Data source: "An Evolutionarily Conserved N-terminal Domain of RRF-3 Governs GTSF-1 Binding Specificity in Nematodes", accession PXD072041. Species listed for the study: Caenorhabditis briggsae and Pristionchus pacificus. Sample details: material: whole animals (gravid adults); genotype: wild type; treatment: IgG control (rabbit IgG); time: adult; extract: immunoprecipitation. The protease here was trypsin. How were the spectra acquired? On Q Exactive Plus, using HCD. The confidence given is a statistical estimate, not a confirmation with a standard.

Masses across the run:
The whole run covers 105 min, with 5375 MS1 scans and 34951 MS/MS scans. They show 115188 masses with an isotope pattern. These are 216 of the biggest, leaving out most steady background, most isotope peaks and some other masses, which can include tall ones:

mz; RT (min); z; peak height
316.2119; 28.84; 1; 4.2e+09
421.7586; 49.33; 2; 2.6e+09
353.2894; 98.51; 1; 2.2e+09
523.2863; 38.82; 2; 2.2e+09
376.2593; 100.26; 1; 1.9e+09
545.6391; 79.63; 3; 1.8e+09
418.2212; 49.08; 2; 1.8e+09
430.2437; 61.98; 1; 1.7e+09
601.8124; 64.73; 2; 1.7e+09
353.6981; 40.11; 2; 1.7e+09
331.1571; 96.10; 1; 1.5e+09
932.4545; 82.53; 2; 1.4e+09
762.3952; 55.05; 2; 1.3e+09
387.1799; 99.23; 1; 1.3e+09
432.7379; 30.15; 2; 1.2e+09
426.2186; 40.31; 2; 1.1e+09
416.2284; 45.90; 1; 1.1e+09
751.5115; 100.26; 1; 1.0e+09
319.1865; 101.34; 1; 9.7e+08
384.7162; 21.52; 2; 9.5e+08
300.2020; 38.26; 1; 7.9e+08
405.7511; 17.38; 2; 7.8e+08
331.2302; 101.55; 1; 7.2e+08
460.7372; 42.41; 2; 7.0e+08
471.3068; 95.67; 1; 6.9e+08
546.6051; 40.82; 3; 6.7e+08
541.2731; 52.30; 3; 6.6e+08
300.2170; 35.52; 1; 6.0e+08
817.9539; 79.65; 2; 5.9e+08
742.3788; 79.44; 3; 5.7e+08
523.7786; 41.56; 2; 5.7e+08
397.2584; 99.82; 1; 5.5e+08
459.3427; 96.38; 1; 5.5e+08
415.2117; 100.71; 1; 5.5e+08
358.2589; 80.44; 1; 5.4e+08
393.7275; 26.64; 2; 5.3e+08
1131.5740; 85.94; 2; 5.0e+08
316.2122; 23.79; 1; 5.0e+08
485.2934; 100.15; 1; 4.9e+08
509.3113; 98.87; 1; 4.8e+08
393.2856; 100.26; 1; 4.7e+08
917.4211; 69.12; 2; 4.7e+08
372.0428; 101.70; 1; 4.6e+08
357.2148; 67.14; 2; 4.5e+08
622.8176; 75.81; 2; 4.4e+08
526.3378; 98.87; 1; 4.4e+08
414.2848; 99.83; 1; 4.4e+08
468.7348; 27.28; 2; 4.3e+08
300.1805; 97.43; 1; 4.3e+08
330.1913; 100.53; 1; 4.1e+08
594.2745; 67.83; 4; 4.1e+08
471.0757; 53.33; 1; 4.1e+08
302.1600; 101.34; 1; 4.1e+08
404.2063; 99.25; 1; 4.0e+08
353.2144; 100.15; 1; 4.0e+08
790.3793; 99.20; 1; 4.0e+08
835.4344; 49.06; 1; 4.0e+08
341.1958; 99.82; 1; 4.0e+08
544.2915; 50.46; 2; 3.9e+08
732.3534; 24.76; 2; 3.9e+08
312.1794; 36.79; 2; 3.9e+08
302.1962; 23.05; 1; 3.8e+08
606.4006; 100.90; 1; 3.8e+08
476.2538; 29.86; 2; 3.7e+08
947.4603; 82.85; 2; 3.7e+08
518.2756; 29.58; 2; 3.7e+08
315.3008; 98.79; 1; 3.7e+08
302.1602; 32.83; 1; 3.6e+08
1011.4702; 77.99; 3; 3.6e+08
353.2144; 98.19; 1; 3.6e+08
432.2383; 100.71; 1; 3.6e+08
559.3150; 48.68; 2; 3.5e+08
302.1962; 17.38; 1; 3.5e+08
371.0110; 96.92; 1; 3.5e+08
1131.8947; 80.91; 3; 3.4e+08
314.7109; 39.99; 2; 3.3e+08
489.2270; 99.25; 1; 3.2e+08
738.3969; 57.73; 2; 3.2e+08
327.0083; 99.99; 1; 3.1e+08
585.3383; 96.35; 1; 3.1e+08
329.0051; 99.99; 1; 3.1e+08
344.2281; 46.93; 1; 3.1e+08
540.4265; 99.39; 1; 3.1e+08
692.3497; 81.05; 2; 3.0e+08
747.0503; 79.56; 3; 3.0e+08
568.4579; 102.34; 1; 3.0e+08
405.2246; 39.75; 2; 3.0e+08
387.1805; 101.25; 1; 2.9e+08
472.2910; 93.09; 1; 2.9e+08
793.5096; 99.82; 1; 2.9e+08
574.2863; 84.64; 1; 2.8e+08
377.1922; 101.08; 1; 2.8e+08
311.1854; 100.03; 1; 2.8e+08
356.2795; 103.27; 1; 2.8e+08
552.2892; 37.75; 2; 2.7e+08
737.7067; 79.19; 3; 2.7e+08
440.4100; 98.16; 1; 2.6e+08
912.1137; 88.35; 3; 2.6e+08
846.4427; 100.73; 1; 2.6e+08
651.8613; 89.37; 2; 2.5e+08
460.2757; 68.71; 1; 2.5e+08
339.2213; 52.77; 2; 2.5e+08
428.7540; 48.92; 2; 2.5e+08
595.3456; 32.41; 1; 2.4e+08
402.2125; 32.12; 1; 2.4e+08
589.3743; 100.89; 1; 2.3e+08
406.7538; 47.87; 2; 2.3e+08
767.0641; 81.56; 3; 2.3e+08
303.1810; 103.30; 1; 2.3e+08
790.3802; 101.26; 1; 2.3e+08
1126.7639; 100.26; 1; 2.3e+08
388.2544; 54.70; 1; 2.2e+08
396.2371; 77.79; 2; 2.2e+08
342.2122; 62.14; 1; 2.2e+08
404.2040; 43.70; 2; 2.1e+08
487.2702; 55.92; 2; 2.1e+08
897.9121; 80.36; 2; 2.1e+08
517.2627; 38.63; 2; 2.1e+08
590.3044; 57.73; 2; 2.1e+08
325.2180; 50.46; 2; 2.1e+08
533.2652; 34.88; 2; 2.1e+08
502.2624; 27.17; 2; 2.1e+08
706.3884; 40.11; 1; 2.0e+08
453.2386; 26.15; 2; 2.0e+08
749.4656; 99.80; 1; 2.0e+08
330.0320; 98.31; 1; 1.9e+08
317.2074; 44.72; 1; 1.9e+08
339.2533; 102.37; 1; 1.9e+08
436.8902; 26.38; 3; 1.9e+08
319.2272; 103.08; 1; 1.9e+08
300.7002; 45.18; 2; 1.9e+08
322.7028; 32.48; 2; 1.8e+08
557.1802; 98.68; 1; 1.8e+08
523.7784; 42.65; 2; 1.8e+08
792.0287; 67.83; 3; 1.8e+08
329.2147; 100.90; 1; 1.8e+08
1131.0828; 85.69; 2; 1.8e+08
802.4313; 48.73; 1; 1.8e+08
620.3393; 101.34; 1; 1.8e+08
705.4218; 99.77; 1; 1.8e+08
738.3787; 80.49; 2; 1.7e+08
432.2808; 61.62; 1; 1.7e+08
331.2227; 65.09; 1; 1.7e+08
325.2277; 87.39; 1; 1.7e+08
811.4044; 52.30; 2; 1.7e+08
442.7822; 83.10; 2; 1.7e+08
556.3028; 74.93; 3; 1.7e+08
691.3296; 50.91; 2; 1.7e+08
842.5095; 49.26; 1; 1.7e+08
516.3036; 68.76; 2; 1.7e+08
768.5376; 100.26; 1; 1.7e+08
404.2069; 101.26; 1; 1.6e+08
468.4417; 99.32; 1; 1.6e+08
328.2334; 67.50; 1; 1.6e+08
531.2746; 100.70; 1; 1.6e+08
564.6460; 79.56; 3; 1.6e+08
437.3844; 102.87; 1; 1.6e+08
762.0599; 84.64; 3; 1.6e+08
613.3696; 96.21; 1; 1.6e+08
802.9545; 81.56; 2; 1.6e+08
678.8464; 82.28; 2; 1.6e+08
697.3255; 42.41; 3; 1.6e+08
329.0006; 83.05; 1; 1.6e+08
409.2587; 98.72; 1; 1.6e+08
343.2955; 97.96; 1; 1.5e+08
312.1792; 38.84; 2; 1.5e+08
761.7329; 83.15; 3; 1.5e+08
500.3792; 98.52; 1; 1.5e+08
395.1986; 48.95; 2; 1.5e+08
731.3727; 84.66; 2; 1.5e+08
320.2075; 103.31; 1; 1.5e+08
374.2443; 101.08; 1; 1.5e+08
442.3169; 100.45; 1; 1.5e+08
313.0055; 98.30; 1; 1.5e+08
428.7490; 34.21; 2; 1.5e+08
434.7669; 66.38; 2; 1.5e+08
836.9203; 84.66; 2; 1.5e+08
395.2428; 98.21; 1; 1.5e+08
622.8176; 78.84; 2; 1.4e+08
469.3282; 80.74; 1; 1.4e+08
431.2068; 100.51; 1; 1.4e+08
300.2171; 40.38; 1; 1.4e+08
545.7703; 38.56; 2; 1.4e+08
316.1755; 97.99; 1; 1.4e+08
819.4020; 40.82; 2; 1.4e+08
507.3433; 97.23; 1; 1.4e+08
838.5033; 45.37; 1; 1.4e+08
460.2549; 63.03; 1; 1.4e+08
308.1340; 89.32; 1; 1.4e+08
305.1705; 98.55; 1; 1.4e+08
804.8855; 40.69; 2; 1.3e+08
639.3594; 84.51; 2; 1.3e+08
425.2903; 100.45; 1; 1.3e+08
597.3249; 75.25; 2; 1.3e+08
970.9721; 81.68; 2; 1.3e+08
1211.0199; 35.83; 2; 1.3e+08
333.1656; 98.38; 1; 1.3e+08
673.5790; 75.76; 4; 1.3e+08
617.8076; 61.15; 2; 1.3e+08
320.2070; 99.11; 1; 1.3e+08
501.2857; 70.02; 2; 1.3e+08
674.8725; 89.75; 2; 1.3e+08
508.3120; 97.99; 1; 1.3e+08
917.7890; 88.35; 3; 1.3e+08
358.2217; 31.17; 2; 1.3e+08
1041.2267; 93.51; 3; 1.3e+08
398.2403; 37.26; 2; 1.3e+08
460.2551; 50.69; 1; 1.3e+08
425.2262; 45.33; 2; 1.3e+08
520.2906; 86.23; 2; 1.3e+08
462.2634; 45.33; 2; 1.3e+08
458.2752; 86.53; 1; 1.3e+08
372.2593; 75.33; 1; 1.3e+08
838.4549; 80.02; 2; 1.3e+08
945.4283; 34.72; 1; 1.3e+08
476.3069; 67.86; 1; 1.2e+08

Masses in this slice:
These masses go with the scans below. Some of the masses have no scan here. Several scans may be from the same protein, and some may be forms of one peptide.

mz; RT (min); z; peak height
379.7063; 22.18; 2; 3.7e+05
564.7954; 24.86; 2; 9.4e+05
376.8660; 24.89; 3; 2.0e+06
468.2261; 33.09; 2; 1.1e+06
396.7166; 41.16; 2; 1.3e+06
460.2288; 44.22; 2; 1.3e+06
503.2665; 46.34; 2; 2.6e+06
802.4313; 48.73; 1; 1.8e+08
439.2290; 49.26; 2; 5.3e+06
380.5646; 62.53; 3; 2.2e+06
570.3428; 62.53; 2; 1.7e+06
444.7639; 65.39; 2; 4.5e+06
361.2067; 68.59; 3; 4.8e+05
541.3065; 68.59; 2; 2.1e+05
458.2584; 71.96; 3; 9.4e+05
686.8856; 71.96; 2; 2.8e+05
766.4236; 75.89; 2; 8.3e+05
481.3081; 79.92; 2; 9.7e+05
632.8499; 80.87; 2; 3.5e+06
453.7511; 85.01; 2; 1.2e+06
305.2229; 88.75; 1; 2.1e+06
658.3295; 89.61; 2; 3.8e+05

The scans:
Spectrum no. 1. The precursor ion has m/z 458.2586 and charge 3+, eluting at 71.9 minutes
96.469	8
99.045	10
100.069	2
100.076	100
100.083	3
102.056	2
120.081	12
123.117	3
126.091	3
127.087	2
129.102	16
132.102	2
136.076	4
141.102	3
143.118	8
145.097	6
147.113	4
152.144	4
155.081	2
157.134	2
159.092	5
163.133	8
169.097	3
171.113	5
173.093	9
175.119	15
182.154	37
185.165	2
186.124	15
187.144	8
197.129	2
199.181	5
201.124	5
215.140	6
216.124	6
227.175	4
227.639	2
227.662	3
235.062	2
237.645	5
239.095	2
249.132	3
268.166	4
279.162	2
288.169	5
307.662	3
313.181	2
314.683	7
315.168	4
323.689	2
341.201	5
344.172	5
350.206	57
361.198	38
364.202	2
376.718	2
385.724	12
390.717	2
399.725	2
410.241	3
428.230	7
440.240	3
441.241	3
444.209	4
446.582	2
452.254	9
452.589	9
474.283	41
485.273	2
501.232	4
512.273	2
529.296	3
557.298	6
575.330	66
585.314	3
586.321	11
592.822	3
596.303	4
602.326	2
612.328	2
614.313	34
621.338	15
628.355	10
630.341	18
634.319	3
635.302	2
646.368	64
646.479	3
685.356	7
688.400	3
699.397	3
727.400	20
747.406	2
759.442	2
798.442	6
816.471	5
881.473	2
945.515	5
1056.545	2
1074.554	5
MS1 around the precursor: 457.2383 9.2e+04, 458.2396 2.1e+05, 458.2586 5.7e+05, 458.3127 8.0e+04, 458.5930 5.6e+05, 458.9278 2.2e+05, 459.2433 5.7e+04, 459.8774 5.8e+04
Sequence: IGKEEGIATLWR
Assignment confidence: very strong, 99%
From: Mitochondrial 2-oxoglutarate/malate carrier protein (WBGene00090651, A0A2A6BUV7, Pristionchus pacificus)
Interpreted peaks:
  102.056 imm(E)
  141.102 b_3-H2O²⁺
  143.118 a_2
  145.097 int(AT-CO)
  155.081 int(AT-H2O)
  159.092 imm(W)
  171.113 b_2
  173.093 int(AT)
  175.119 y_1
  186.124 int(GK)
  187.144 int(TL-CO)
  197.129 int(TL-H2O)
  215.140 int(TL)
  237.645 y_3²⁺
  279.162 y_4-H2O²⁺
  288.169 y_4²⁺
  307.662 b_6²⁺
  314.683 y_5-H2O²⁺
  315.168 int(GKE)
  323.689 y_5²⁺
  344.172 y_2-NH3
  361.198 y_2
  364.202 b_7²⁺
  390.717 b_8-H2O²⁺
  399.725 b_8²⁺
  410.241 b_4-H2O
  441.241 b_9-H2O²⁺
  444.209 int(GKEE)
  452.254 prec-H2O³⁺
  452.589 prec-H2O³⁺ M+1
  474.283 y_3
  529.296 a_5
  557.298 b_5
  575.330 y_4
  586.321 a_6
  592.822 y_10-H2O²⁺
  596.303 b_6-H2O
  614.313 b_6
  621.338 y_11-H2O²⁺
  628.355 y_5-H2O
  630.341 y_11²⁺
  646.368 y_5
  727.400 b_7
  798.442 b_8
  816.471 y_7
  881.473 b_9-H2O
  945.515 y_8
  1056.545 y_9-H2O
  1074.554 y_9

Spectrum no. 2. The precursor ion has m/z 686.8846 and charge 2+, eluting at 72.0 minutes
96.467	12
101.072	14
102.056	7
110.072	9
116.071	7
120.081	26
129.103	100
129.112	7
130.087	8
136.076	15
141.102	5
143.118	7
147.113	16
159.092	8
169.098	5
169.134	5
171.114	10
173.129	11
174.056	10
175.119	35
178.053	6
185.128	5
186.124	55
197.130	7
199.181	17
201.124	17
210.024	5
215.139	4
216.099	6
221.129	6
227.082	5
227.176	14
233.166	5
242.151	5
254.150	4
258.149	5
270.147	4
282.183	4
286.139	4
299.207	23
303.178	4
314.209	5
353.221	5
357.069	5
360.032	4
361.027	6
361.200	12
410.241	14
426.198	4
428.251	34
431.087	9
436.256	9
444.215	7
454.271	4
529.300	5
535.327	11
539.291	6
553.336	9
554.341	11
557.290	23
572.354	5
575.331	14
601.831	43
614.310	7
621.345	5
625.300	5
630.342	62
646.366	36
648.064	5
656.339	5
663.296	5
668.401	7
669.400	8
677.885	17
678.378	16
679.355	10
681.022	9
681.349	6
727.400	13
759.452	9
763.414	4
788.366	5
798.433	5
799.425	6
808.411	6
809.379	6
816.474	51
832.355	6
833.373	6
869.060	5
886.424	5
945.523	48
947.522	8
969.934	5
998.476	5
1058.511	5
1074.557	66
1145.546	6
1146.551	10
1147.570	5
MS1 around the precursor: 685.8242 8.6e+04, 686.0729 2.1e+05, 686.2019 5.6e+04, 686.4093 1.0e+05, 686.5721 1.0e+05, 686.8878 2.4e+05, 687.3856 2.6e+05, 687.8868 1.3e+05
The same neutral mass as scan 1, at another charge and at about the same time. The peaks in common include scan 1's y_1, y_2, y_4, y_5, y_7, y_8, y_9 and y_11²⁺.
Sequence: IGKEEGIATLWR
Assignment confidence: very strong, 99%
From: Mitochondrial 2-oxoglutarate/malate carrier protein (WBGene00090651, A0A2A6BUV7, Pristionchus pacificus)
Interpreted peaks:
  102.056 imm(E)
  143.118 a_2
  159.092 imm(W)
  171.114 b_2
  175.119 y_1
  185.128 int(IA)
  186.124 int(GK)
  197.130 int(TL-H2O)
  215.139 int(TL)
  242.151 int(GIA)
  282.183 b_3-NH3
  299.207 b_3
  361.200 y_2
  410.241 b_4-H2O
  428.251 b_4
  529.300 a_5
  539.291 b_5-H2O
  557.290 b_5
  575.331 y_4
  601.831 y_10²⁺
  614.310 b_6
  621.345 y_11-H2O²⁺
  630.342 y_11²⁺
  646.366 y_5
  677.885 prec-H2O²⁺
  678.378 prec-NH3²⁺
  727.400 b_7
  759.452 y_6
  798.433 b_8
  816.474 y_7
  945.523 y_8
  1074.557 y_9

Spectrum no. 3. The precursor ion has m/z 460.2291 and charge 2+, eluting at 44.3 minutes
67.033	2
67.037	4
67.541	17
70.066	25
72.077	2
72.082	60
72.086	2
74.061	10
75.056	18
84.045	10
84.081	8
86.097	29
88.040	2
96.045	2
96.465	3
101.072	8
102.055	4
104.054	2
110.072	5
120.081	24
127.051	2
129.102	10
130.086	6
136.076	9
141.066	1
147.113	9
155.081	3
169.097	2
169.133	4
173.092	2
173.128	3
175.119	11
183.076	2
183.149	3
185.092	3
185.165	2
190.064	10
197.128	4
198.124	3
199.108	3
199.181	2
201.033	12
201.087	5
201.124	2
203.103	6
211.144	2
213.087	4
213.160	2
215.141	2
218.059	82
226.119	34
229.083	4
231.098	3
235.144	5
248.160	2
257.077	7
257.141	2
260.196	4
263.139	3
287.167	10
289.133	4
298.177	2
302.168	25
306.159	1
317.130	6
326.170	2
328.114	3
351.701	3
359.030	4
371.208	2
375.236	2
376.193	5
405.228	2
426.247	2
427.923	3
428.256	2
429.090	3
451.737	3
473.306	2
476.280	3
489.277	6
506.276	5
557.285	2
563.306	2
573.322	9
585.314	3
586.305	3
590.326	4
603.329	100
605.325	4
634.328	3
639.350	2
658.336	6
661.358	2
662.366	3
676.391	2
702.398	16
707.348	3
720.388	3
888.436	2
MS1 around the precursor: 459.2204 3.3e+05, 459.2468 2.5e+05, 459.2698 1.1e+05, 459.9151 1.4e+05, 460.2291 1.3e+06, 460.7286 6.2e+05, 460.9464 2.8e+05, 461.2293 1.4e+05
Sequence: GC[+57.0215]VPTVMR
Assignment confidence: very strong, 99%
From: Mitochondrial 2-oxoglutarate/malate carrier protein (WBGene00090651, A0A2A6BUV7, Pristionchus pacificus)
Interpreted peaks:
  70.066 imm(P)
  72.082 imm(V)
  74.061 imm(T)
  104.054 imm(M)
  169.133 int(VP-CO)
  173.128 int(TV-CO)
  175.119 y_1
  190.064 a_2
  197.128 int(VP)
  199.108 int(PT)
  201.124 int(TV)
  218.059 b_2
  289.133 a_3
  298.177 int(VPT)
  302.168 y_5²⁺
  306.159 y_2
  317.130 b_3
  351.701 y_6²⁺
  405.228 y_3
  506.276 y_4
  585.314 y_5-H2O
  586.305 y_5-NH3
  603.329 y_5
  702.398 y_6

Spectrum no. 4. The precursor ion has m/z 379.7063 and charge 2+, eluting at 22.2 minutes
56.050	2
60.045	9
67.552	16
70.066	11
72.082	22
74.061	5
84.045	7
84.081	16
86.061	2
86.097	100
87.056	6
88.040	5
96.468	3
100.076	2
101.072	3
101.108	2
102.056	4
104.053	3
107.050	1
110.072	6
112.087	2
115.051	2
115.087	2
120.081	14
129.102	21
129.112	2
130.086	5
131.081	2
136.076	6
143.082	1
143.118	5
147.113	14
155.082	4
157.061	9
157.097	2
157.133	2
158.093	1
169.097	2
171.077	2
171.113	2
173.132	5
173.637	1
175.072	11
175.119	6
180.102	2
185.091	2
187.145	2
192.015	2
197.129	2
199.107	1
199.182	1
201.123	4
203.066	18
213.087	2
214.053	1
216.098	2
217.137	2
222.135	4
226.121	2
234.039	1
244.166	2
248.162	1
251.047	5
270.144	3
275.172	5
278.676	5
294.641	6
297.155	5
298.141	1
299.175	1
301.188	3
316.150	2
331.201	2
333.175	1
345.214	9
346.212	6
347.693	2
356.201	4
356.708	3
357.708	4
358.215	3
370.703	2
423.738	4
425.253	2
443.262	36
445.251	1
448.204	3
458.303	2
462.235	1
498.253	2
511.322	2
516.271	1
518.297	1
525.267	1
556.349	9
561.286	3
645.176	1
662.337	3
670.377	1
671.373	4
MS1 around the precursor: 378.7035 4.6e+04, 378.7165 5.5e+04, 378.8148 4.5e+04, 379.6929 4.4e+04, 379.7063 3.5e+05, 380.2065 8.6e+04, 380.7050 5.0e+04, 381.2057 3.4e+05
Sequence: SDLPAGAK
Assignment confidence: very strong, 99%
From: BOS complex subunit TMEM147 (WBGene00304292, A0A8R1V2C4, Pristionchus pacificus)
Interpreted peaks:
  60.045 a_1
  70.066 imm(P)
  84.081 imm(K-NH3)
  86.097 imm(L/I)
  88.040 imm(D)
  101.108 imm(K)
  129.102 y_1-H2O
  130.086 y_1-NH3
  147.113 y_1
  169.097 int(PA)
  175.072 a_2
  201.123 y_2-NH3
  203.066 b_2
  222.135 y_5²⁺
  226.121 int(PAG)
  275.172 y_3
  278.676 y_6²⁺
  297.155 int(PAGA)
  298.141 b_3-H2O
  316.150 b_3
  346.212 y_4
  370.703 prec-H2O²⁺
  443.262 y_5
  556.349 y_6
  671.373 y_7

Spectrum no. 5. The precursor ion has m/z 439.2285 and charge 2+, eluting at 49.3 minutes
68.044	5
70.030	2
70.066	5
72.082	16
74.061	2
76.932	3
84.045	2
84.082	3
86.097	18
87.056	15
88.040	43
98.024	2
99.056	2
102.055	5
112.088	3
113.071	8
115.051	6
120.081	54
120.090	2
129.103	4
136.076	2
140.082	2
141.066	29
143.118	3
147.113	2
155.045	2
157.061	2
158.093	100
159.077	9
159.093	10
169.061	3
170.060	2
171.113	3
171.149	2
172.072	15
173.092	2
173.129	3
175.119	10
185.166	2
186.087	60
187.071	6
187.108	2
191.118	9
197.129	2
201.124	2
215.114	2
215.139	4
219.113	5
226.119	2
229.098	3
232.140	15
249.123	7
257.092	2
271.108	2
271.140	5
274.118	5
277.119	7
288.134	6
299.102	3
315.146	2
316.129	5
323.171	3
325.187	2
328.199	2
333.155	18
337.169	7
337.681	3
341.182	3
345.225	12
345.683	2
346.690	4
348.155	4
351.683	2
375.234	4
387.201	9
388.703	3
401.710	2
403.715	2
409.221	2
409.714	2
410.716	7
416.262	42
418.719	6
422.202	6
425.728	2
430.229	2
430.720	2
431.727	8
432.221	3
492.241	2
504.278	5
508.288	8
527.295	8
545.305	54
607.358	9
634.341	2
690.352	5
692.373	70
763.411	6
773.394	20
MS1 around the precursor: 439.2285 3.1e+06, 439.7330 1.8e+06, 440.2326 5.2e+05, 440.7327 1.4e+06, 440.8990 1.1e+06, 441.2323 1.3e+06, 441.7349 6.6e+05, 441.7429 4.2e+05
Sequence: NAFEAIGR
Assignment confidence: strong, 90%
From: Mitochondrial 2-oxoglutarate/malate carrier protein (WBGene00090651, A0A2A6BUV7, Pristionchus pacificus)
Interpreted peaks:
  84.045 imm(E-H2O)
  86.097 imm(L/I)
  87.056 a_1
  102.055 imm(E)
  112.088 imm(R-NH3)
  120.081 imm(F)
  143.118 int(IG-CO)
  158.093 a_2
  169.061 b_2-NH3
  171.113 int(IG)
  175.119 y_1
  186.087 b_2
  191.118 int(AF-CO)
  215.114 y_2-NH3
  219.113 int(AF)
  232.140 y_2
  249.123 int(FE-CO)
  277.119 int(FE)
  315.146 b_3-H2O
  316.129 b_3-NH3
  328.199 y_3-NH3
  333.155 b_3
  337.681 y_6-H2O²⁺
  345.225 y_3
  346.690 y_6²⁺
  348.155 int(AFE)
  416.262 y_4
  430.229 prec-H2O²⁺
  430.720 prec-NH3²⁺
  527.295 y_5-H2O
  545.305 y_5
  692.373 y_6
  763.411 y_7

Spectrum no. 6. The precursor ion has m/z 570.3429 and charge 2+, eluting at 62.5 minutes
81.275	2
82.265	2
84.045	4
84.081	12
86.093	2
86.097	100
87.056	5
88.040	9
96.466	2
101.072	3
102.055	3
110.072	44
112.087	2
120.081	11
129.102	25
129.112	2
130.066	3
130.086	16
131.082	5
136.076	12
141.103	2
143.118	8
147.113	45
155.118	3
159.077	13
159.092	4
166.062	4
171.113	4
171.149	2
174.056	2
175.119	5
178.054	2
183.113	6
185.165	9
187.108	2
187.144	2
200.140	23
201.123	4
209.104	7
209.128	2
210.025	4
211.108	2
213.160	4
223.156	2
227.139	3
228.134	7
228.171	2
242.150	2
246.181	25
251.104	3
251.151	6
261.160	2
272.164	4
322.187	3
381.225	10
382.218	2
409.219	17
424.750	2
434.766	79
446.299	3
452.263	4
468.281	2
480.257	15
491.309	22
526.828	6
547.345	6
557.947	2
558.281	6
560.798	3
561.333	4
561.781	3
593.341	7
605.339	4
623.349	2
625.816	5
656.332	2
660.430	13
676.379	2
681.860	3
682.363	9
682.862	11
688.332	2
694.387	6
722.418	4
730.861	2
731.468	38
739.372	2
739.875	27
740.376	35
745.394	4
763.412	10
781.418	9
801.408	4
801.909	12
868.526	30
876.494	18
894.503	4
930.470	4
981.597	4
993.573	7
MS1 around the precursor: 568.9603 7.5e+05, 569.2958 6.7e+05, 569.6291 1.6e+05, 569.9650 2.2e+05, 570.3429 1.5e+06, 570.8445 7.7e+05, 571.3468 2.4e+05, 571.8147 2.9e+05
Sequence: SAIHALTSIVK
Assignment confidence: very strong, 99%
From: Mitochondrial 2-oxoglutarate/malate carrier protein (WBGene00090651, A0A2A6BUV7, Pristionchus pacificus)
Interpreted peaks:
  84.081 imm(K-NH3)
  86.097 imm(L/I)
  110.072 imm(H)
  129.102 y_1-H2O
  130.086 y_1-NH3
  131.082 a_2
  147.113 y_1
  159.077 b_2
  183.113 int(SI-H2O)
  185.165 int(IV-CO)
  201.123 int(SI)
  209.104 int(HA)
  213.160 int(IV)
  223.156 int(IH-CO)
  228.171 y_2-H2O
  246.181 y_2
  251.151 int(IH)
  272.164 b_3
  322.187 int(AIH)
  381.225 a_4
  409.219 b_4
  434.766 y_8²⁺
  446.299 y_4
  452.263 a_5
  480.257 b_5
  491.309 y_9²⁺
  526.828 y_10²⁺
  547.345 y_5
  561.333 prec-H2O²⁺
  593.341 b_6
  660.430 y_6
  676.379 b_7-H2O
  694.387 b_7
  731.468 y_7
  763.412 b_8-H2O
  781.418 b_8
  868.526 y_8
  876.494 b_9-H2O
  894.503 b_9
  993.573 b_10

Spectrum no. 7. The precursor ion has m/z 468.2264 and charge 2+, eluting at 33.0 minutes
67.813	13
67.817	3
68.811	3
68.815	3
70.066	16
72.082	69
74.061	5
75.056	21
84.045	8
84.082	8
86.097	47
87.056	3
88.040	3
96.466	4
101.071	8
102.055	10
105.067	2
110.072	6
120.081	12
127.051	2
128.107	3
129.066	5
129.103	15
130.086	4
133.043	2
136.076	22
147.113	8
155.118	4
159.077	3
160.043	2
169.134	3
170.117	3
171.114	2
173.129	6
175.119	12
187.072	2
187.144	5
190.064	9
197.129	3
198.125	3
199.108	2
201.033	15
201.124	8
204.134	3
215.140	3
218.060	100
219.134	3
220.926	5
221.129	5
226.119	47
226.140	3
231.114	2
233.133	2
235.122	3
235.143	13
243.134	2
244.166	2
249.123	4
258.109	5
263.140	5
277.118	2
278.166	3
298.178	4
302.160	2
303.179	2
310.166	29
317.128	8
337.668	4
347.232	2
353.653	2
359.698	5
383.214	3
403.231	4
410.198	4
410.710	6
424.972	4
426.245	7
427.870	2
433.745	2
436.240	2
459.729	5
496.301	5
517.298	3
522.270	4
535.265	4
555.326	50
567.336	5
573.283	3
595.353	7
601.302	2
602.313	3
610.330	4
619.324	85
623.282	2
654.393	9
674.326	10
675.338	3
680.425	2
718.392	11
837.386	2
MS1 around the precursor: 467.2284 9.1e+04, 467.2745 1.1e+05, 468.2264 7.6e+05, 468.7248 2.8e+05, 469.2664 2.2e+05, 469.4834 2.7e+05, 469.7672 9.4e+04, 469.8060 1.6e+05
Against scan 3, the neutral mass is about 15.99 Da heavier. Shared peaks include scan 3's b_2, b_3 and y_1. Shifted by that mass, divided by the ion's charge: that scan's y_4 to 522.270, y_5 to 619.324, y_5²⁺ to 310.166, y_6 to 718.392, y_6²⁺ to 359.698.
Sequence: GC[+57.0215]VPTVM[+15.9949]R
Assignment confidence: strong, 85%
From: Mitochondrial 2-oxoglutarate/malate carrier protein (WBGene00090651, A0A2A6BUV7, Pristionchus pacificus)
Interpreted peaks:
  70.066 imm(P)
  72.082 imm(V)
  74.061 imm(T)
  133.043 imm(C(cam))
  175.119 y_1
  190.064 a_2
  218.060 b_2
  278.166 y_5-CH4SO²⁺
  298.178 int(VPT)
  310.166 y_5²⁺
  317.128 b_3
  359.698 y_6²⁺
  522.270 y_4
  555.326 y_5-CH4SO
  619.324 y_5
  654.393 y_6-CH4SO
  718.392 y_6

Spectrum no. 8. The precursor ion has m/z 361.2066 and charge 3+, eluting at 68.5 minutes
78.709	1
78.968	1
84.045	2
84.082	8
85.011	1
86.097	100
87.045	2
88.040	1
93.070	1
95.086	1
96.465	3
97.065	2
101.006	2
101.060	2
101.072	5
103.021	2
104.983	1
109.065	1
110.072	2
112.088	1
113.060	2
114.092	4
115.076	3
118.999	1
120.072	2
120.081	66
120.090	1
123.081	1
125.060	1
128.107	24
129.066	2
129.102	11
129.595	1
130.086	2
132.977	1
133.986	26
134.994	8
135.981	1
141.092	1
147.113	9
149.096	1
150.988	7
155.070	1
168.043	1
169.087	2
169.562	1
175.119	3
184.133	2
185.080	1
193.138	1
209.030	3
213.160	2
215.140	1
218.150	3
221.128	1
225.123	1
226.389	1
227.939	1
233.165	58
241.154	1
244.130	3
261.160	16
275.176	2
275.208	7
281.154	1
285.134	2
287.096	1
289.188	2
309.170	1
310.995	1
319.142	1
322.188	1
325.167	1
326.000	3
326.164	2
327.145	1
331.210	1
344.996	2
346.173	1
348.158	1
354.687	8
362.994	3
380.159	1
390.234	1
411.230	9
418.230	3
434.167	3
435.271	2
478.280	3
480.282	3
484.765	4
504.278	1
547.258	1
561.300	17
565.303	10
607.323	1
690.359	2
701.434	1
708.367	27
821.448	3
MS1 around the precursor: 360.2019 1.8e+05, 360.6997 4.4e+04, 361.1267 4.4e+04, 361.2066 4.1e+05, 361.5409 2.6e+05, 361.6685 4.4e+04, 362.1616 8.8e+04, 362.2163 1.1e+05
Sequence: LFLFGNDKK
Assignment confidence: very strong, 99%
From: Lpd-9 (WBGene00278483, A0A454XYQ3, Pristionchus pacificus)
Interpreted peaks:
  84.082 imm(K-NH3)
  86.097 imm(L/I)
  88.040 imm(D)
  120.081 imm(F)
  129.102 y_1-H2O
  129.595 y_2-NH3²⁺
  130.086 y_1-NH3
  147.113 y_1
  233.165 a_2
  244.130 y_4-NH3²⁺
  261.160 b_2
  275.208 y_2
  281.154 y_5²⁺
  319.142 int(FGN)
  346.173 y_6-NH3²⁺
  354.687 y_6²⁺
  390.234 y_3
  411.230 y_7²⁺
  434.167 int(FGND)
  484.765 y_8²⁺
  504.278 y_4
  561.300 y_5
  690.359 y_6-H2O
  708.367 y_6
  821.448 y_7

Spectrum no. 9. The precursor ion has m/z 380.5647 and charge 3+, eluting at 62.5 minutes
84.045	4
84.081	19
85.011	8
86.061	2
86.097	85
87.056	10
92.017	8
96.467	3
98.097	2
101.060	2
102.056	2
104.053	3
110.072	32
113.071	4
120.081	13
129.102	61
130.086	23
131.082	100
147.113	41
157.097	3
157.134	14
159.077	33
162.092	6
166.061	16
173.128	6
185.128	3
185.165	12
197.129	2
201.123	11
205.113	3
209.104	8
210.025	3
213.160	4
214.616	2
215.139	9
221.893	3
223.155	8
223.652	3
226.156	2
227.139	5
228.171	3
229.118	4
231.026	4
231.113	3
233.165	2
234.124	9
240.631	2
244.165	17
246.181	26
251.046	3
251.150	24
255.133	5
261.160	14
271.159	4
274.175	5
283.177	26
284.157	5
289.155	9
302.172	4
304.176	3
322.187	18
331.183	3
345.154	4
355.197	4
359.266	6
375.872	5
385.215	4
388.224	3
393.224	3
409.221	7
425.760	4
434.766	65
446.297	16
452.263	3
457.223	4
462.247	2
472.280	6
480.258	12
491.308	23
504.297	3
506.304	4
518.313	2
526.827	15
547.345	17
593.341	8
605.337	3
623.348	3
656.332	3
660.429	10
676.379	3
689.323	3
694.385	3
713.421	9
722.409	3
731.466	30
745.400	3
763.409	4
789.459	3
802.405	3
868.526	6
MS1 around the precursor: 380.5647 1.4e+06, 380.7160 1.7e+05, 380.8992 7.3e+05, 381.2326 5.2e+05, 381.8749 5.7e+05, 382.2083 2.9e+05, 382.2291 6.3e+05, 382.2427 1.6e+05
The same neutral mass as scan 6, at another charge and at about the same time. Shared peaks include scan 6's y_4, y_5, y_6, y_7, y_8, y_8²⁺, y_9²⁺ and y_10²⁺.
Sequence: SAIHALTSIVK
Assignment confidence: very strong, 99%
From: Mitochondrial 2-oxoglutarate/malate carrier protein (WBGene00090651, A0A2A6BUV7, Pristionchus pacificus)
Interpreted peaks:
  84.081 imm(K-NH3)
  86.097 imm(L/I)
  110.072 imm(H)
  129.102 y_1-H2O
  130.086 y_1-NH3
  131.082 a_2
  147.113 y_1
  157.134 int(AI-CO)
  159.077 b_2
  173.128 int(SI-CO)
  185.128 int(AI)
  185.165 int(IV-CO)
  201.123 int(SI)
  205.113 b_4²⁺
  209.104 int(HA)
  213.160 int(IV)
  215.139 y_4-NH3²⁺
  223.155 int(IH-CO)
  223.652 y_4²⁺
  228.171 y_2-H2O
  240.631 b_5²⁺
  244.165 a_3
  246.181 y_2
  251.150 int(IH)
  274.175 y_5²⁺
  302.172 int(LTS)
  322.187 int(AIH)
  359.266 y_3
  393.224 int(AIHA)
  409.221 b_4
  425.760 y_8-H2O²⁺
  434.766 y_8²⁺
  446.297 y_4
  452.263 a_5
  462.247 b_5-H2O
  480.258 b_5
  491.308 y_9²⁺
  518.313 y_10-NH3²⁺
  526.827 y_10²⁺
  547.345 y_5
  593.341 b_6
  660.429 y_6
  676.379 b_7-H2O
  694.385 b_7
  731.466 y_7
  763.409 b_8-H2O
  868.526 y_8

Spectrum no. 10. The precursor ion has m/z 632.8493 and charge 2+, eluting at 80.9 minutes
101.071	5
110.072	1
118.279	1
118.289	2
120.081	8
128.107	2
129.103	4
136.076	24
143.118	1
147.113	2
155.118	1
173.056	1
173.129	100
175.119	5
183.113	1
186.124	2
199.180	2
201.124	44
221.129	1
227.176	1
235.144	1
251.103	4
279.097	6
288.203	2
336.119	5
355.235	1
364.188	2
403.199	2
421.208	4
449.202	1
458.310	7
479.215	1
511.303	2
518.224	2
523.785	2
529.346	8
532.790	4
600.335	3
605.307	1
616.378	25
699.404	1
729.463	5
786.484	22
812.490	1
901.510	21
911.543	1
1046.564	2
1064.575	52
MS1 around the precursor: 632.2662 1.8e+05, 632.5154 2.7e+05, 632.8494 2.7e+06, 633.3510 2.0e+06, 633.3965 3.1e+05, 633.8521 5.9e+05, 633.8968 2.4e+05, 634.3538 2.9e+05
Sequence: TVYDGLSAGLLR
Assignment confidence: very strong, 99%
From: Mitochondrial 2-oxoglutarate/malate carrier protein (WBGene00090651, A0A2A6BUV7, Pristionchus pacificus)
Interpreted peaks:
  136.076 imm(Y)
  173.056 int(DG)
  173.129 a_2
  175.119 y_1
  183.113 b_2-H2O
  199.180 int(LL-CO)
  201.124 b_2
  227.176 int(LL)
  251.103 int(YD-CO)
  279.097 int(YD)
  288.203 y_2
  336.119 int(YDG)
  355.235 int(AGLL)
  364.188 b_3
  449.202 int(YDGL)
  458.310 y_4
  479.215 b_4
  518.224 b_5-H2O
  523.785 y_10-H2O²⁺
  529.346 y_5
  532.790 y_10²⁺
  616.378 y_6
  729.463 y_7
  786.484 y_8
  901.510 y_9
  1046.564 y_10-H2O
  1064.575 y_10

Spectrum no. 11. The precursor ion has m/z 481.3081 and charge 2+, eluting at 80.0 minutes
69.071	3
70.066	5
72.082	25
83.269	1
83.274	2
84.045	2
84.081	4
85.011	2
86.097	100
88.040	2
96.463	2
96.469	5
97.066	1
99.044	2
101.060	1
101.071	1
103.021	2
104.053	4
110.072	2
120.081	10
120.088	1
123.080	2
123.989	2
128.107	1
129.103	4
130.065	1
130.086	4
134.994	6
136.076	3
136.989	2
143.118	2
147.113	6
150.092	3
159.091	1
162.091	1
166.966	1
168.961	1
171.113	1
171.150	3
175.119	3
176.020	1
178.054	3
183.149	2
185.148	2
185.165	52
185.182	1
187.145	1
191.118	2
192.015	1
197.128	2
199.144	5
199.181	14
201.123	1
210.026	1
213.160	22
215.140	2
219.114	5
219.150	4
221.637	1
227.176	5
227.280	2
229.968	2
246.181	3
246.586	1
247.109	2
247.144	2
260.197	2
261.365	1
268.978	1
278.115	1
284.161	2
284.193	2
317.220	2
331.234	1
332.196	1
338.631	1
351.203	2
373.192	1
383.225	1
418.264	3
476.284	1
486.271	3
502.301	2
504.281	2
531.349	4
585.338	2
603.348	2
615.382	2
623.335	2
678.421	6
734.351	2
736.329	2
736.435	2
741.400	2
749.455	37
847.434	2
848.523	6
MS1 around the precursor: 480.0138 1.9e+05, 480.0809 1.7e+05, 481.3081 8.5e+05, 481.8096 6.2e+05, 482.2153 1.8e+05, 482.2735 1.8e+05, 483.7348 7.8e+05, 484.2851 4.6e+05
Sequence: IVAFLTAVK
Assignment confidence: very strong, 99%
From: Lpd-9 (WBGene00278483, A0A454XYQ3, Pristionchus pacificus)
Interpreted peaks:
  72.082 imm(V)
  84.081 imm(K-NH3)
  86.097 imm(L/I)
  120.081 imm(F)
  129.103 y_1-H2O
  130.086 y_1-NH3
  143.118 int(VA-CO)
  147.113 y_1
  171.113 int(VA)
  185.165 a_2
  187.145 int(LT-CO)
  191.118 int(AF-CO)
  197.128 int(LT-H2O)
  201.123 y_4-NH3²⁺
  213.160 b_2
  215.140 int(LT)
  219.114 int(AF)
  246.181 y_2
  284.193 b_3
  317.220 y_3
  332.196 int(AFL)
  418.264 y_4
  531.349 y_5
  678.421 y_6
  749.455 y_7
  848.523 y_8

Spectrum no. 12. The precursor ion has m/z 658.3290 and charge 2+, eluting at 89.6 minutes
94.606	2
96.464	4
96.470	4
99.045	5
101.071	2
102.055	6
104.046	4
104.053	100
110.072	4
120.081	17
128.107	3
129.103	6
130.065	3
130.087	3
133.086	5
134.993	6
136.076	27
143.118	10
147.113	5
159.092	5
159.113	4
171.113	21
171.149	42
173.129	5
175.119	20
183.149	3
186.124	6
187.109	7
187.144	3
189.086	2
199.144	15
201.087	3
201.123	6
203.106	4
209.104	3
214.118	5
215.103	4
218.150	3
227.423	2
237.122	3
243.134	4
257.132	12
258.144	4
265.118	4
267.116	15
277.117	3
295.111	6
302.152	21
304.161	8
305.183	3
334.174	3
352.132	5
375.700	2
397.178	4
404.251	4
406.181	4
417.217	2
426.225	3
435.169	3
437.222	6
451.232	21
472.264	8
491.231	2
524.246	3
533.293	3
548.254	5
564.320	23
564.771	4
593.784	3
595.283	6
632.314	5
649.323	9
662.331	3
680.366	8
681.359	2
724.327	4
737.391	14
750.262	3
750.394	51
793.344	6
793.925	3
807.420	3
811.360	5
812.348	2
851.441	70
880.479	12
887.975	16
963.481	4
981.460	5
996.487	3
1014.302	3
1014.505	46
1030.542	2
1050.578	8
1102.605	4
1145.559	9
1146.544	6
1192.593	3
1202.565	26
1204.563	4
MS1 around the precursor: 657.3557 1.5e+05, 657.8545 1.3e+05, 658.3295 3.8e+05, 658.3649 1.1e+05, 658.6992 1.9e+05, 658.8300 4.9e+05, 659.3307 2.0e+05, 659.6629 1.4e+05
Sequence: LGMYTWLFER
Assignment confidence: very strong, 99%
From: Mitochondrial 2-oxoglutarate/malate carrier protein (WBGene00090651, A0A2A6BUV7, Pristionchus pacificus)
Interpreted peaks:
  102.055 imm(E)
  104.053 imm(M)
  120.081 imm(F)
  136.076 imm(Y)
  143.118 a_2
  159.092 imm(W)
  171.113 b_2
  175.119 y_1
  237.122 int(YT-CO)
  265.118 int(YT)
  267.116 int(MY-CO)
  277.117 int(FE)
  295.111 int(MY)
  302.152 b_3
  304.161 y_2
  352.132 int(GMY)
  375.700 y_5²⁺
  417.217 y_6-H2O²⁺
  426.225 y_6²⁺
  451.232 y_3
  548.254 b_5-H2O
  564.320 y_4
  649.323 prec-H2O²⁺
  750.394 y_5
  851.441 y_6
  996.487 y_7-H2O
  1014.505 y_7
  1202.565 y_9

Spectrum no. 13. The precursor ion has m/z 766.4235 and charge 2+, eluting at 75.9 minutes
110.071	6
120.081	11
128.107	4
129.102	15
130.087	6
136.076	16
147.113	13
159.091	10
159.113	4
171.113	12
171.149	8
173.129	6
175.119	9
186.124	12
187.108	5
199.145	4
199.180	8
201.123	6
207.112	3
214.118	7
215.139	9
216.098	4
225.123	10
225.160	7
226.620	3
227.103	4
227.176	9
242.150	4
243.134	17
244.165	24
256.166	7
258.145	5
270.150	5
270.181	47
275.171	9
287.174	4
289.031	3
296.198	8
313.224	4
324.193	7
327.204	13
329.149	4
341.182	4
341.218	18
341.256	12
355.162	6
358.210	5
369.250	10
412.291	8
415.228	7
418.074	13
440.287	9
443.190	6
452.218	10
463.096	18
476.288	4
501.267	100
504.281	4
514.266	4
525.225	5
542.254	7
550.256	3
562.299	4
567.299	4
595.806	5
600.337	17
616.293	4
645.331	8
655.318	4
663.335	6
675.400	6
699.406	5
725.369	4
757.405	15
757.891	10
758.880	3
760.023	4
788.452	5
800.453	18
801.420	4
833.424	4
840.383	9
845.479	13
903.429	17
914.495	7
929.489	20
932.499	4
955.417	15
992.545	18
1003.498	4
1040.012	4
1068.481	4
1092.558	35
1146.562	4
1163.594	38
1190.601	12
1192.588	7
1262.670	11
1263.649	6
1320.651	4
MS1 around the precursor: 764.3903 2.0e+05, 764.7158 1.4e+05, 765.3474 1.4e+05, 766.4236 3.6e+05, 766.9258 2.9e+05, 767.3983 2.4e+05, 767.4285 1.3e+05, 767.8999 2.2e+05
Sequence: LGVVAYETVVPEQK
Assignment confidence: very strong, 99%
From: Lpd-9 (WBGene00278483, A0A454XYQ3, Pristionchus pacificus)
Interpreted peaks:
  129.102 y_1-H2O
  130.087 y_1-NH3
  136.076 imm(Y)
  147.113 y_1
  171.113 b_2
  171.149 int(VV-CO)
  173.129 int(TV-CO)
  199.145 int(VV)
  201.123 int(TV)
  227.103 int(PE)
  256.166 int(GVV)
  258.145 y_2-NH3
  270.181 b_3
  275.171 y_2
  296.198 int(VVP)
  327.204 int(GVVA)
  341.256 a_4
  355.162 int(PEQ)
  369.250 b_4
  412.291 a_5
  440.287 b_5
  501.267 y_4
  600.337 y_5
  699.406 y_6
  800.453 y_7
  914.495 b_9-H2O
  929.489 y_8
  932.499 b_9
  1092.558 y_9
  1146.562 y_10-NH3
  1163.594 y_10
  1262.670 y_11

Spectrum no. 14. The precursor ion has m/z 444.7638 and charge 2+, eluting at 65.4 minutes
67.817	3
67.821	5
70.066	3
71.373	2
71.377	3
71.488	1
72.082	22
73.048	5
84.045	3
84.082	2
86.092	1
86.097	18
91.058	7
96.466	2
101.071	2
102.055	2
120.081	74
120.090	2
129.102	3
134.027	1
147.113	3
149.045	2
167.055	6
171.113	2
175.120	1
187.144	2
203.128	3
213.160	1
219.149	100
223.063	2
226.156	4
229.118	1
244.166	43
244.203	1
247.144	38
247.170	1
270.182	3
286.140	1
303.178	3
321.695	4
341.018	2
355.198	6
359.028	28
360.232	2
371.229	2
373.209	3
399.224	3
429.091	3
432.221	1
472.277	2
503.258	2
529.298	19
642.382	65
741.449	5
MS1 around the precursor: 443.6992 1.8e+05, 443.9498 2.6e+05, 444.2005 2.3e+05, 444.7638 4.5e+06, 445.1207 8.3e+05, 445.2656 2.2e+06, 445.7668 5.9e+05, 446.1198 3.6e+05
Sequence: FVLGVEPK
Assignment confidence: very strong, 99%
From: Mitochondrial 2-oxoglutarate/malate carrier protein (WBGene00090651, A0A2A6BUV7, Pristionchus pacificus)
Interpreted peaks:
  70.066 imm(P)
  72.082 imm(V)
  84.045 imm(E-H2O)
  84.082 imm(K-NH3)
  86.097 imm(L/I)
  102.055 imm(E)
  120.081 imm(F)
  129.102 y_1-H2O
  147.113 y_1
  171.113 int(LG)
  213.160 int(VL)
  219.149 a_2
  226.156 y_2-H2O
  229.118 int(VE)
  244.166 y_2
  247.144 b_2
  270.182 int(VLG)
  286.140 int(GVE)
  321.695 y_6²⁺
  355.198 y_3-H2O
  360.232 b_3
  371.229 y_7²⁺
  373.209 y_3
  399.224 int(LGVE)
  472.277 y_4
  529.298 y_5
  642.382 y_6
  741.449 y_7

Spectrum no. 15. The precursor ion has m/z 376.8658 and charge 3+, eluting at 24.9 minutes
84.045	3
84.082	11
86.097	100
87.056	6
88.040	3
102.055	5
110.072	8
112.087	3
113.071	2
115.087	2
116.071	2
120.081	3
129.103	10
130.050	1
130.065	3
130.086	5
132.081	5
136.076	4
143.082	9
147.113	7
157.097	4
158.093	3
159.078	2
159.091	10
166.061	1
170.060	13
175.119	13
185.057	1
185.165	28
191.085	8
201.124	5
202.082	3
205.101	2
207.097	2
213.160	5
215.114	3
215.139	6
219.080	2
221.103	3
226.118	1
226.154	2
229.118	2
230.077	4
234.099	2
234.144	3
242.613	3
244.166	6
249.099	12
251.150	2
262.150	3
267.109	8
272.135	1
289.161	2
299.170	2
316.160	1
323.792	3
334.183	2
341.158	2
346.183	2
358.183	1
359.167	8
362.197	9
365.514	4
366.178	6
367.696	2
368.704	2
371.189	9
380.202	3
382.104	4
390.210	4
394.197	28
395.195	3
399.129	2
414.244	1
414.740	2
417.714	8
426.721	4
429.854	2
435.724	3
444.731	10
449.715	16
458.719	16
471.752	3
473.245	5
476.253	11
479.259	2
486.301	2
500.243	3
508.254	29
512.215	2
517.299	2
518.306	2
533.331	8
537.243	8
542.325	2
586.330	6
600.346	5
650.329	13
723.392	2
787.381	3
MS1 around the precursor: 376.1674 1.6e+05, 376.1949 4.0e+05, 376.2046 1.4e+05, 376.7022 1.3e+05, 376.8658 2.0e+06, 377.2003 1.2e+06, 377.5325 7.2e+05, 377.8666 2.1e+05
Sequence: WDNINNKPK
Assignment confidence: strong, 90%
From: Lpd-9 (WBGene00278483, A0A454XYQ3, Pristionchus pacificus)
Interpreted peaks:
  84.082 imm(K-NH3)
  86.097 imm(L/I)
  87.056 imm(N)
  88.040 imm(D)
  129.103 y_1-H2O
  130.086 y_1-NH3
  147.113 y_1
  159.091 imm(W)
  226.154 y_2-H2O
  244.166 y_2
  371.189 prec-NH3³⁺
  399.129 b_3-NH3
  414.244 y_7²⁺
  471.752 y_8²⁺
  486.301 y_4
  512.215 b_4-NH3
  600.346 y_5

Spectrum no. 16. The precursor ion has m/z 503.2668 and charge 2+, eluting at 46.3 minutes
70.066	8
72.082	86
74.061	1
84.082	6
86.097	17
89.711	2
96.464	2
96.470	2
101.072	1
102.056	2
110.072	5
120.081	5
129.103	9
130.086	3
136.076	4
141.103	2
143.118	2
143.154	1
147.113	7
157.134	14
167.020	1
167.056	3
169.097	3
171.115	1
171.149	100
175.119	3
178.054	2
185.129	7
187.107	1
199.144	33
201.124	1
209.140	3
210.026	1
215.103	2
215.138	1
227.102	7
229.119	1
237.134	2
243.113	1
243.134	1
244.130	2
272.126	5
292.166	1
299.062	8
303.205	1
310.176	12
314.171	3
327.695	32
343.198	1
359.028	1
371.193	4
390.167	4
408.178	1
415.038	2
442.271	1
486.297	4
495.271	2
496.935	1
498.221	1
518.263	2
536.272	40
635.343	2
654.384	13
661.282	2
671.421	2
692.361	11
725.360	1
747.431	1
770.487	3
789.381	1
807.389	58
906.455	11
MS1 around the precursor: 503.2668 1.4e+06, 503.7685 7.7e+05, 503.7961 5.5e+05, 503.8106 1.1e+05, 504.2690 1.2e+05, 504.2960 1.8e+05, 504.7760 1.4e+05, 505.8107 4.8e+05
Sequence: VVDGVPEYK
Assignment confidence: very strong, 99%
From: Mitochondrial 2-oxoglutarate/malate carrier protein (WBGene00090651, A0A2A6BUV7, Pristionchus pacificus)
Interpreted peaks:
  70.066 imm(P)
  72.082 imm(V)
  84.082 imm(K-NH3)
  102.056 imm(E)
  129.103 y_1-H2O
  130.086 y_1-NH3
  136.076 imm(Y)
  147.113 y_1
  171.149 a_2
  187.107 int(VD-CO)
  199.144 b_2
  215.103 int(VD)
  227.102 int(PE)
  272.126 int(VDG)
  292.166 y_2-H2O
  310.176 y_2
  314.171 b_3
  343.198 a_4
  371.193 b_4
  390.167 int(PEY)
  518.263 y_4-H2O
  536.272 y_4
  635.343 y_5
  692.361 y_6
  789.381 y_7-H2O
  807.389 y_7
  906.455 y_8

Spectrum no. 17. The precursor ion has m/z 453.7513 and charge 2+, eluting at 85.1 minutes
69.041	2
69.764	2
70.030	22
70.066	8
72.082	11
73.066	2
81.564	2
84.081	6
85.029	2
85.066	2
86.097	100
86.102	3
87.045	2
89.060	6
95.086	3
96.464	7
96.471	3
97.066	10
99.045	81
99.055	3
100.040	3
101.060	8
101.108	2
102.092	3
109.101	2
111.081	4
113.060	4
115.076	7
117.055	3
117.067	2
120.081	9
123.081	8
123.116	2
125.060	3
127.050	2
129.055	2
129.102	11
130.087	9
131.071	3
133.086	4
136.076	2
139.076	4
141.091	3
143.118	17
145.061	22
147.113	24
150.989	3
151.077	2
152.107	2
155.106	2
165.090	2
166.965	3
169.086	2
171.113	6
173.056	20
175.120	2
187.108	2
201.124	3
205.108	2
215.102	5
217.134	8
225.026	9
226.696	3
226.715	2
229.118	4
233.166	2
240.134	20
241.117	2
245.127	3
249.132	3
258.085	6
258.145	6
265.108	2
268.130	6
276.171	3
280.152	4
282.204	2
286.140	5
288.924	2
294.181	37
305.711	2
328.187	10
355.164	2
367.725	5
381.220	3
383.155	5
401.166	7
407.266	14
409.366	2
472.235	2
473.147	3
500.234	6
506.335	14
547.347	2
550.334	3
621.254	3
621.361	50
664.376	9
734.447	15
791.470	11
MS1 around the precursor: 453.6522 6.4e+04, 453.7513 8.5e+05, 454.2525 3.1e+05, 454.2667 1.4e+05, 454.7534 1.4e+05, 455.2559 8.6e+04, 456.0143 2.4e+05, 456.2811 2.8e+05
Sequence: N[+0.9840]GLDVIFK
Assignment confidence: very strong, 99%
From: Mitochondrial 2-oxoglutarate/malate carrier protein (WBGene00090651, A0A2A6BUV7, Pristionchus pacificus)
Interpreted peaks:
  72.082 imm(V)
  84.081 imm(K-NH3)
  86.097 imm(L/I)
  101.108 imm(K)
  120.081 imm(F)
  129.102 y_1-H2O
  130.087 y_1-NH3
  143.118 int(GL-CO)
  145.061 a_2
  147.113 y_1
  171.113 int(GL)
  173.056 b_2
  187.108 int(DV-CO)
  201.124 int(LD-CO)
  215.102 int(DV)
  229.118 int(LD)
  258.145 a_3
  268.130 b_3-H2O
  276.171 y_2-H2O
  286.140 b_3
  294.181 y_2
  328.187 int(LDV)
  367.725 y_6²⁺
  383.155 b_4-H2O
  401.166 b_4
  407.266 y_3
  500.234 b_5
  506.335 y_4
  621.361 y_5
  734.447 y_6
  791.470 y_7

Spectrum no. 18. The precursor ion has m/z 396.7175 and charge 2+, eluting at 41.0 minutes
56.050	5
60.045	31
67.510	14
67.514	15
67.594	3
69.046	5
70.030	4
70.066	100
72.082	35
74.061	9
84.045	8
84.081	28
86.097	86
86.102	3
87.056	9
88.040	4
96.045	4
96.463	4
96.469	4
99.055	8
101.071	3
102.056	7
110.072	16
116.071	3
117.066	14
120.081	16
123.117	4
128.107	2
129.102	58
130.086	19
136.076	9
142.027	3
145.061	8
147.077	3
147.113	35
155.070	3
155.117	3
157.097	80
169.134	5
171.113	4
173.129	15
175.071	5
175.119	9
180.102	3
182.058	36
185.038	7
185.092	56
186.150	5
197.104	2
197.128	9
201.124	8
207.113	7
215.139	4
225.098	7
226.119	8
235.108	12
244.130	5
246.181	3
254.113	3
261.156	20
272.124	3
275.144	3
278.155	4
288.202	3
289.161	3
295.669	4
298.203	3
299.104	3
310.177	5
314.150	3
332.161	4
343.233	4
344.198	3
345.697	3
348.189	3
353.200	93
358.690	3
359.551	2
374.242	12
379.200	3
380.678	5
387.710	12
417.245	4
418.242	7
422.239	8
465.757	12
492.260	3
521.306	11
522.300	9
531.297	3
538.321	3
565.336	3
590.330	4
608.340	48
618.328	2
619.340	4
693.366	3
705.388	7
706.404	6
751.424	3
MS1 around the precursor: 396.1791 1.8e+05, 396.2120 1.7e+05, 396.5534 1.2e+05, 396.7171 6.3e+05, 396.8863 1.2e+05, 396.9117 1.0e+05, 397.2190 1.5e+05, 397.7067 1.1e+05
Sequence: SPSFLNK
Assignment confidence: very strong, 99%
From: Mitochondrial 2-oxoglutarate/malate carrier protein (WBGene00090651, A0A2A6BUV7, Pristionchus pacificus)
Interpreted peaks:
  60.045 a_1
  70.066 imm(P)
  84.081 imm(K-NH3)
  86.097 imm(L/I)
  87.056 imm(N)
  120.081 imm(F)
  129.102 y_1-H2O
  130.086 y_1-NH3
  147.113 y_1
  157.097 a_2
  185.092 b_2
  207.113 int(SF-CO)
  235.108 int(SF)
  244.130 a_3
  254.113 b_3-H2O
  261.156 y_2
  272.124 b_3
  295.669 y_5-H2O²⁺
  314.150 int(PSF-H2O)
  332.161 int(PSF)
  344.198 y_6-H2O²⁺
  353.200 y_6²⁺
  374.242 y_3
  387.710 prec-H2O²⁺
  521.306 y_4
  590.330 y_5-H2O
  608.340 y_5
  705.388 y_6

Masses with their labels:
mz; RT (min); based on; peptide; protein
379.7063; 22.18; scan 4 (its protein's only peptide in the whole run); SDLPAGAK; BOS complex subunit TMEM147 (A0A8R1V2C4) (rests on one peptide)
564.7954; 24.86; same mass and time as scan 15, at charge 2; WDNINNKPK; Lpd-9 (A0A454XYQ3)
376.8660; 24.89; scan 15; WDNINNKPK; Lpd-9 (A0A454XYQ3)
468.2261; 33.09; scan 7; GC[+57.0215]VPTVM[+15.9949]R; Mitochondrial 2-oxoglutarate/malate carrier protein (A0A2A6BUV7)
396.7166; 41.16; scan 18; SPSFLNK; Mitochondrial 2-oxoglutarate/malate carrier protein (A0A2A6BUV7)
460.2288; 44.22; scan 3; GC[+57.0215]VPTVMR; Mitochondrial 2-oxoglutarate/malate carrier protein (A0A2A6BUV7)
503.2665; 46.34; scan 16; VVDGVPEYK; Mitochondrial 2-oxoglutarate/malate carrier protein (A0A2A6BUV7)
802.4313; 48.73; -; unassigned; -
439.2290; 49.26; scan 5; NAFEAIGR; Mitochondrial 2-oxoglutarate/malate carrier protein (A0A2A6BUV7)
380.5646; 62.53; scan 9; SAIHALTSIVK; Mitochondrial 2-oxoglutarate/malate carrier protein (A0A2A6BUV7)
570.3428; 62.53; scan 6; SAIHALTSIVK; Mitochondrial 2-oxoglutarate/malate carrier protein (A0A2A6BUV7)
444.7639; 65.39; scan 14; FVLGVEPK; Mitochondrial 2-oxoglutarate/malate carrier protein (A0A2A6BUV7)
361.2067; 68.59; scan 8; LFLFGNDKK; Lpd-9 (A0A454XYQ3)
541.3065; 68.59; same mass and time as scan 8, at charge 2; LFLFGNDKK; Lpd-9 (A0A454XYQ3)
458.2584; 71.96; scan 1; IGKEEGIATLWR; Mitochondrial 2-oxoglutarate/malate carrier protein (A0A2A6BUV7)
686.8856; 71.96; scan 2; IGKEEGIATLWR; Mitochondrial 2-oxoglutarate/malate carrier protein (A0A2A6BUV7)
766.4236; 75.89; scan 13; LGVVAYETVVPEQK; Lpd-9 (A0A454XYQ3)
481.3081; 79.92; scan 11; IVAFLTAVK; Lpd-9 (A0A454XYQ3)
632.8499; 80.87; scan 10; TVYDGLSAGLLR; Mitochondrial 2-oxoglutarate/malate carrier protein (A0A2A6BUV7)
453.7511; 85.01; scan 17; N[+0.9840]GLDVIFK; Mitochondrial 2-oxoglutarate/malate carrier protein (A0A2A6BUV7)
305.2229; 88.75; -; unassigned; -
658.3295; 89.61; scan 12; LGMYTWLFER; Mitochondrial 2-oxoglutarate/malate carrier protein (A0A2A6BUV7)

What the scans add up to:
- Scans 1, 2, 3, 5, 6, 7, 9, 10, 12, 14, 16, 17 and 18: 10 peptides of Mitochondrial 2-oxoglutarate/malate carrier protein (WBGene00090651, A0A2A6BUV7, Pristionchus pacificus). These scans cover residues 51-61, 67-78, 87-96, 103-109, 150-177, 239-255 and 297-304 of its 307 residues.
- Scans 8, 11, 13 and 15: 4 peptides of Lpd-9 (WBGene00278483, A0A454XYQ3, Pristionchus pacificus). These scans cover residues 45-62 and 93-115 of its 128 residues.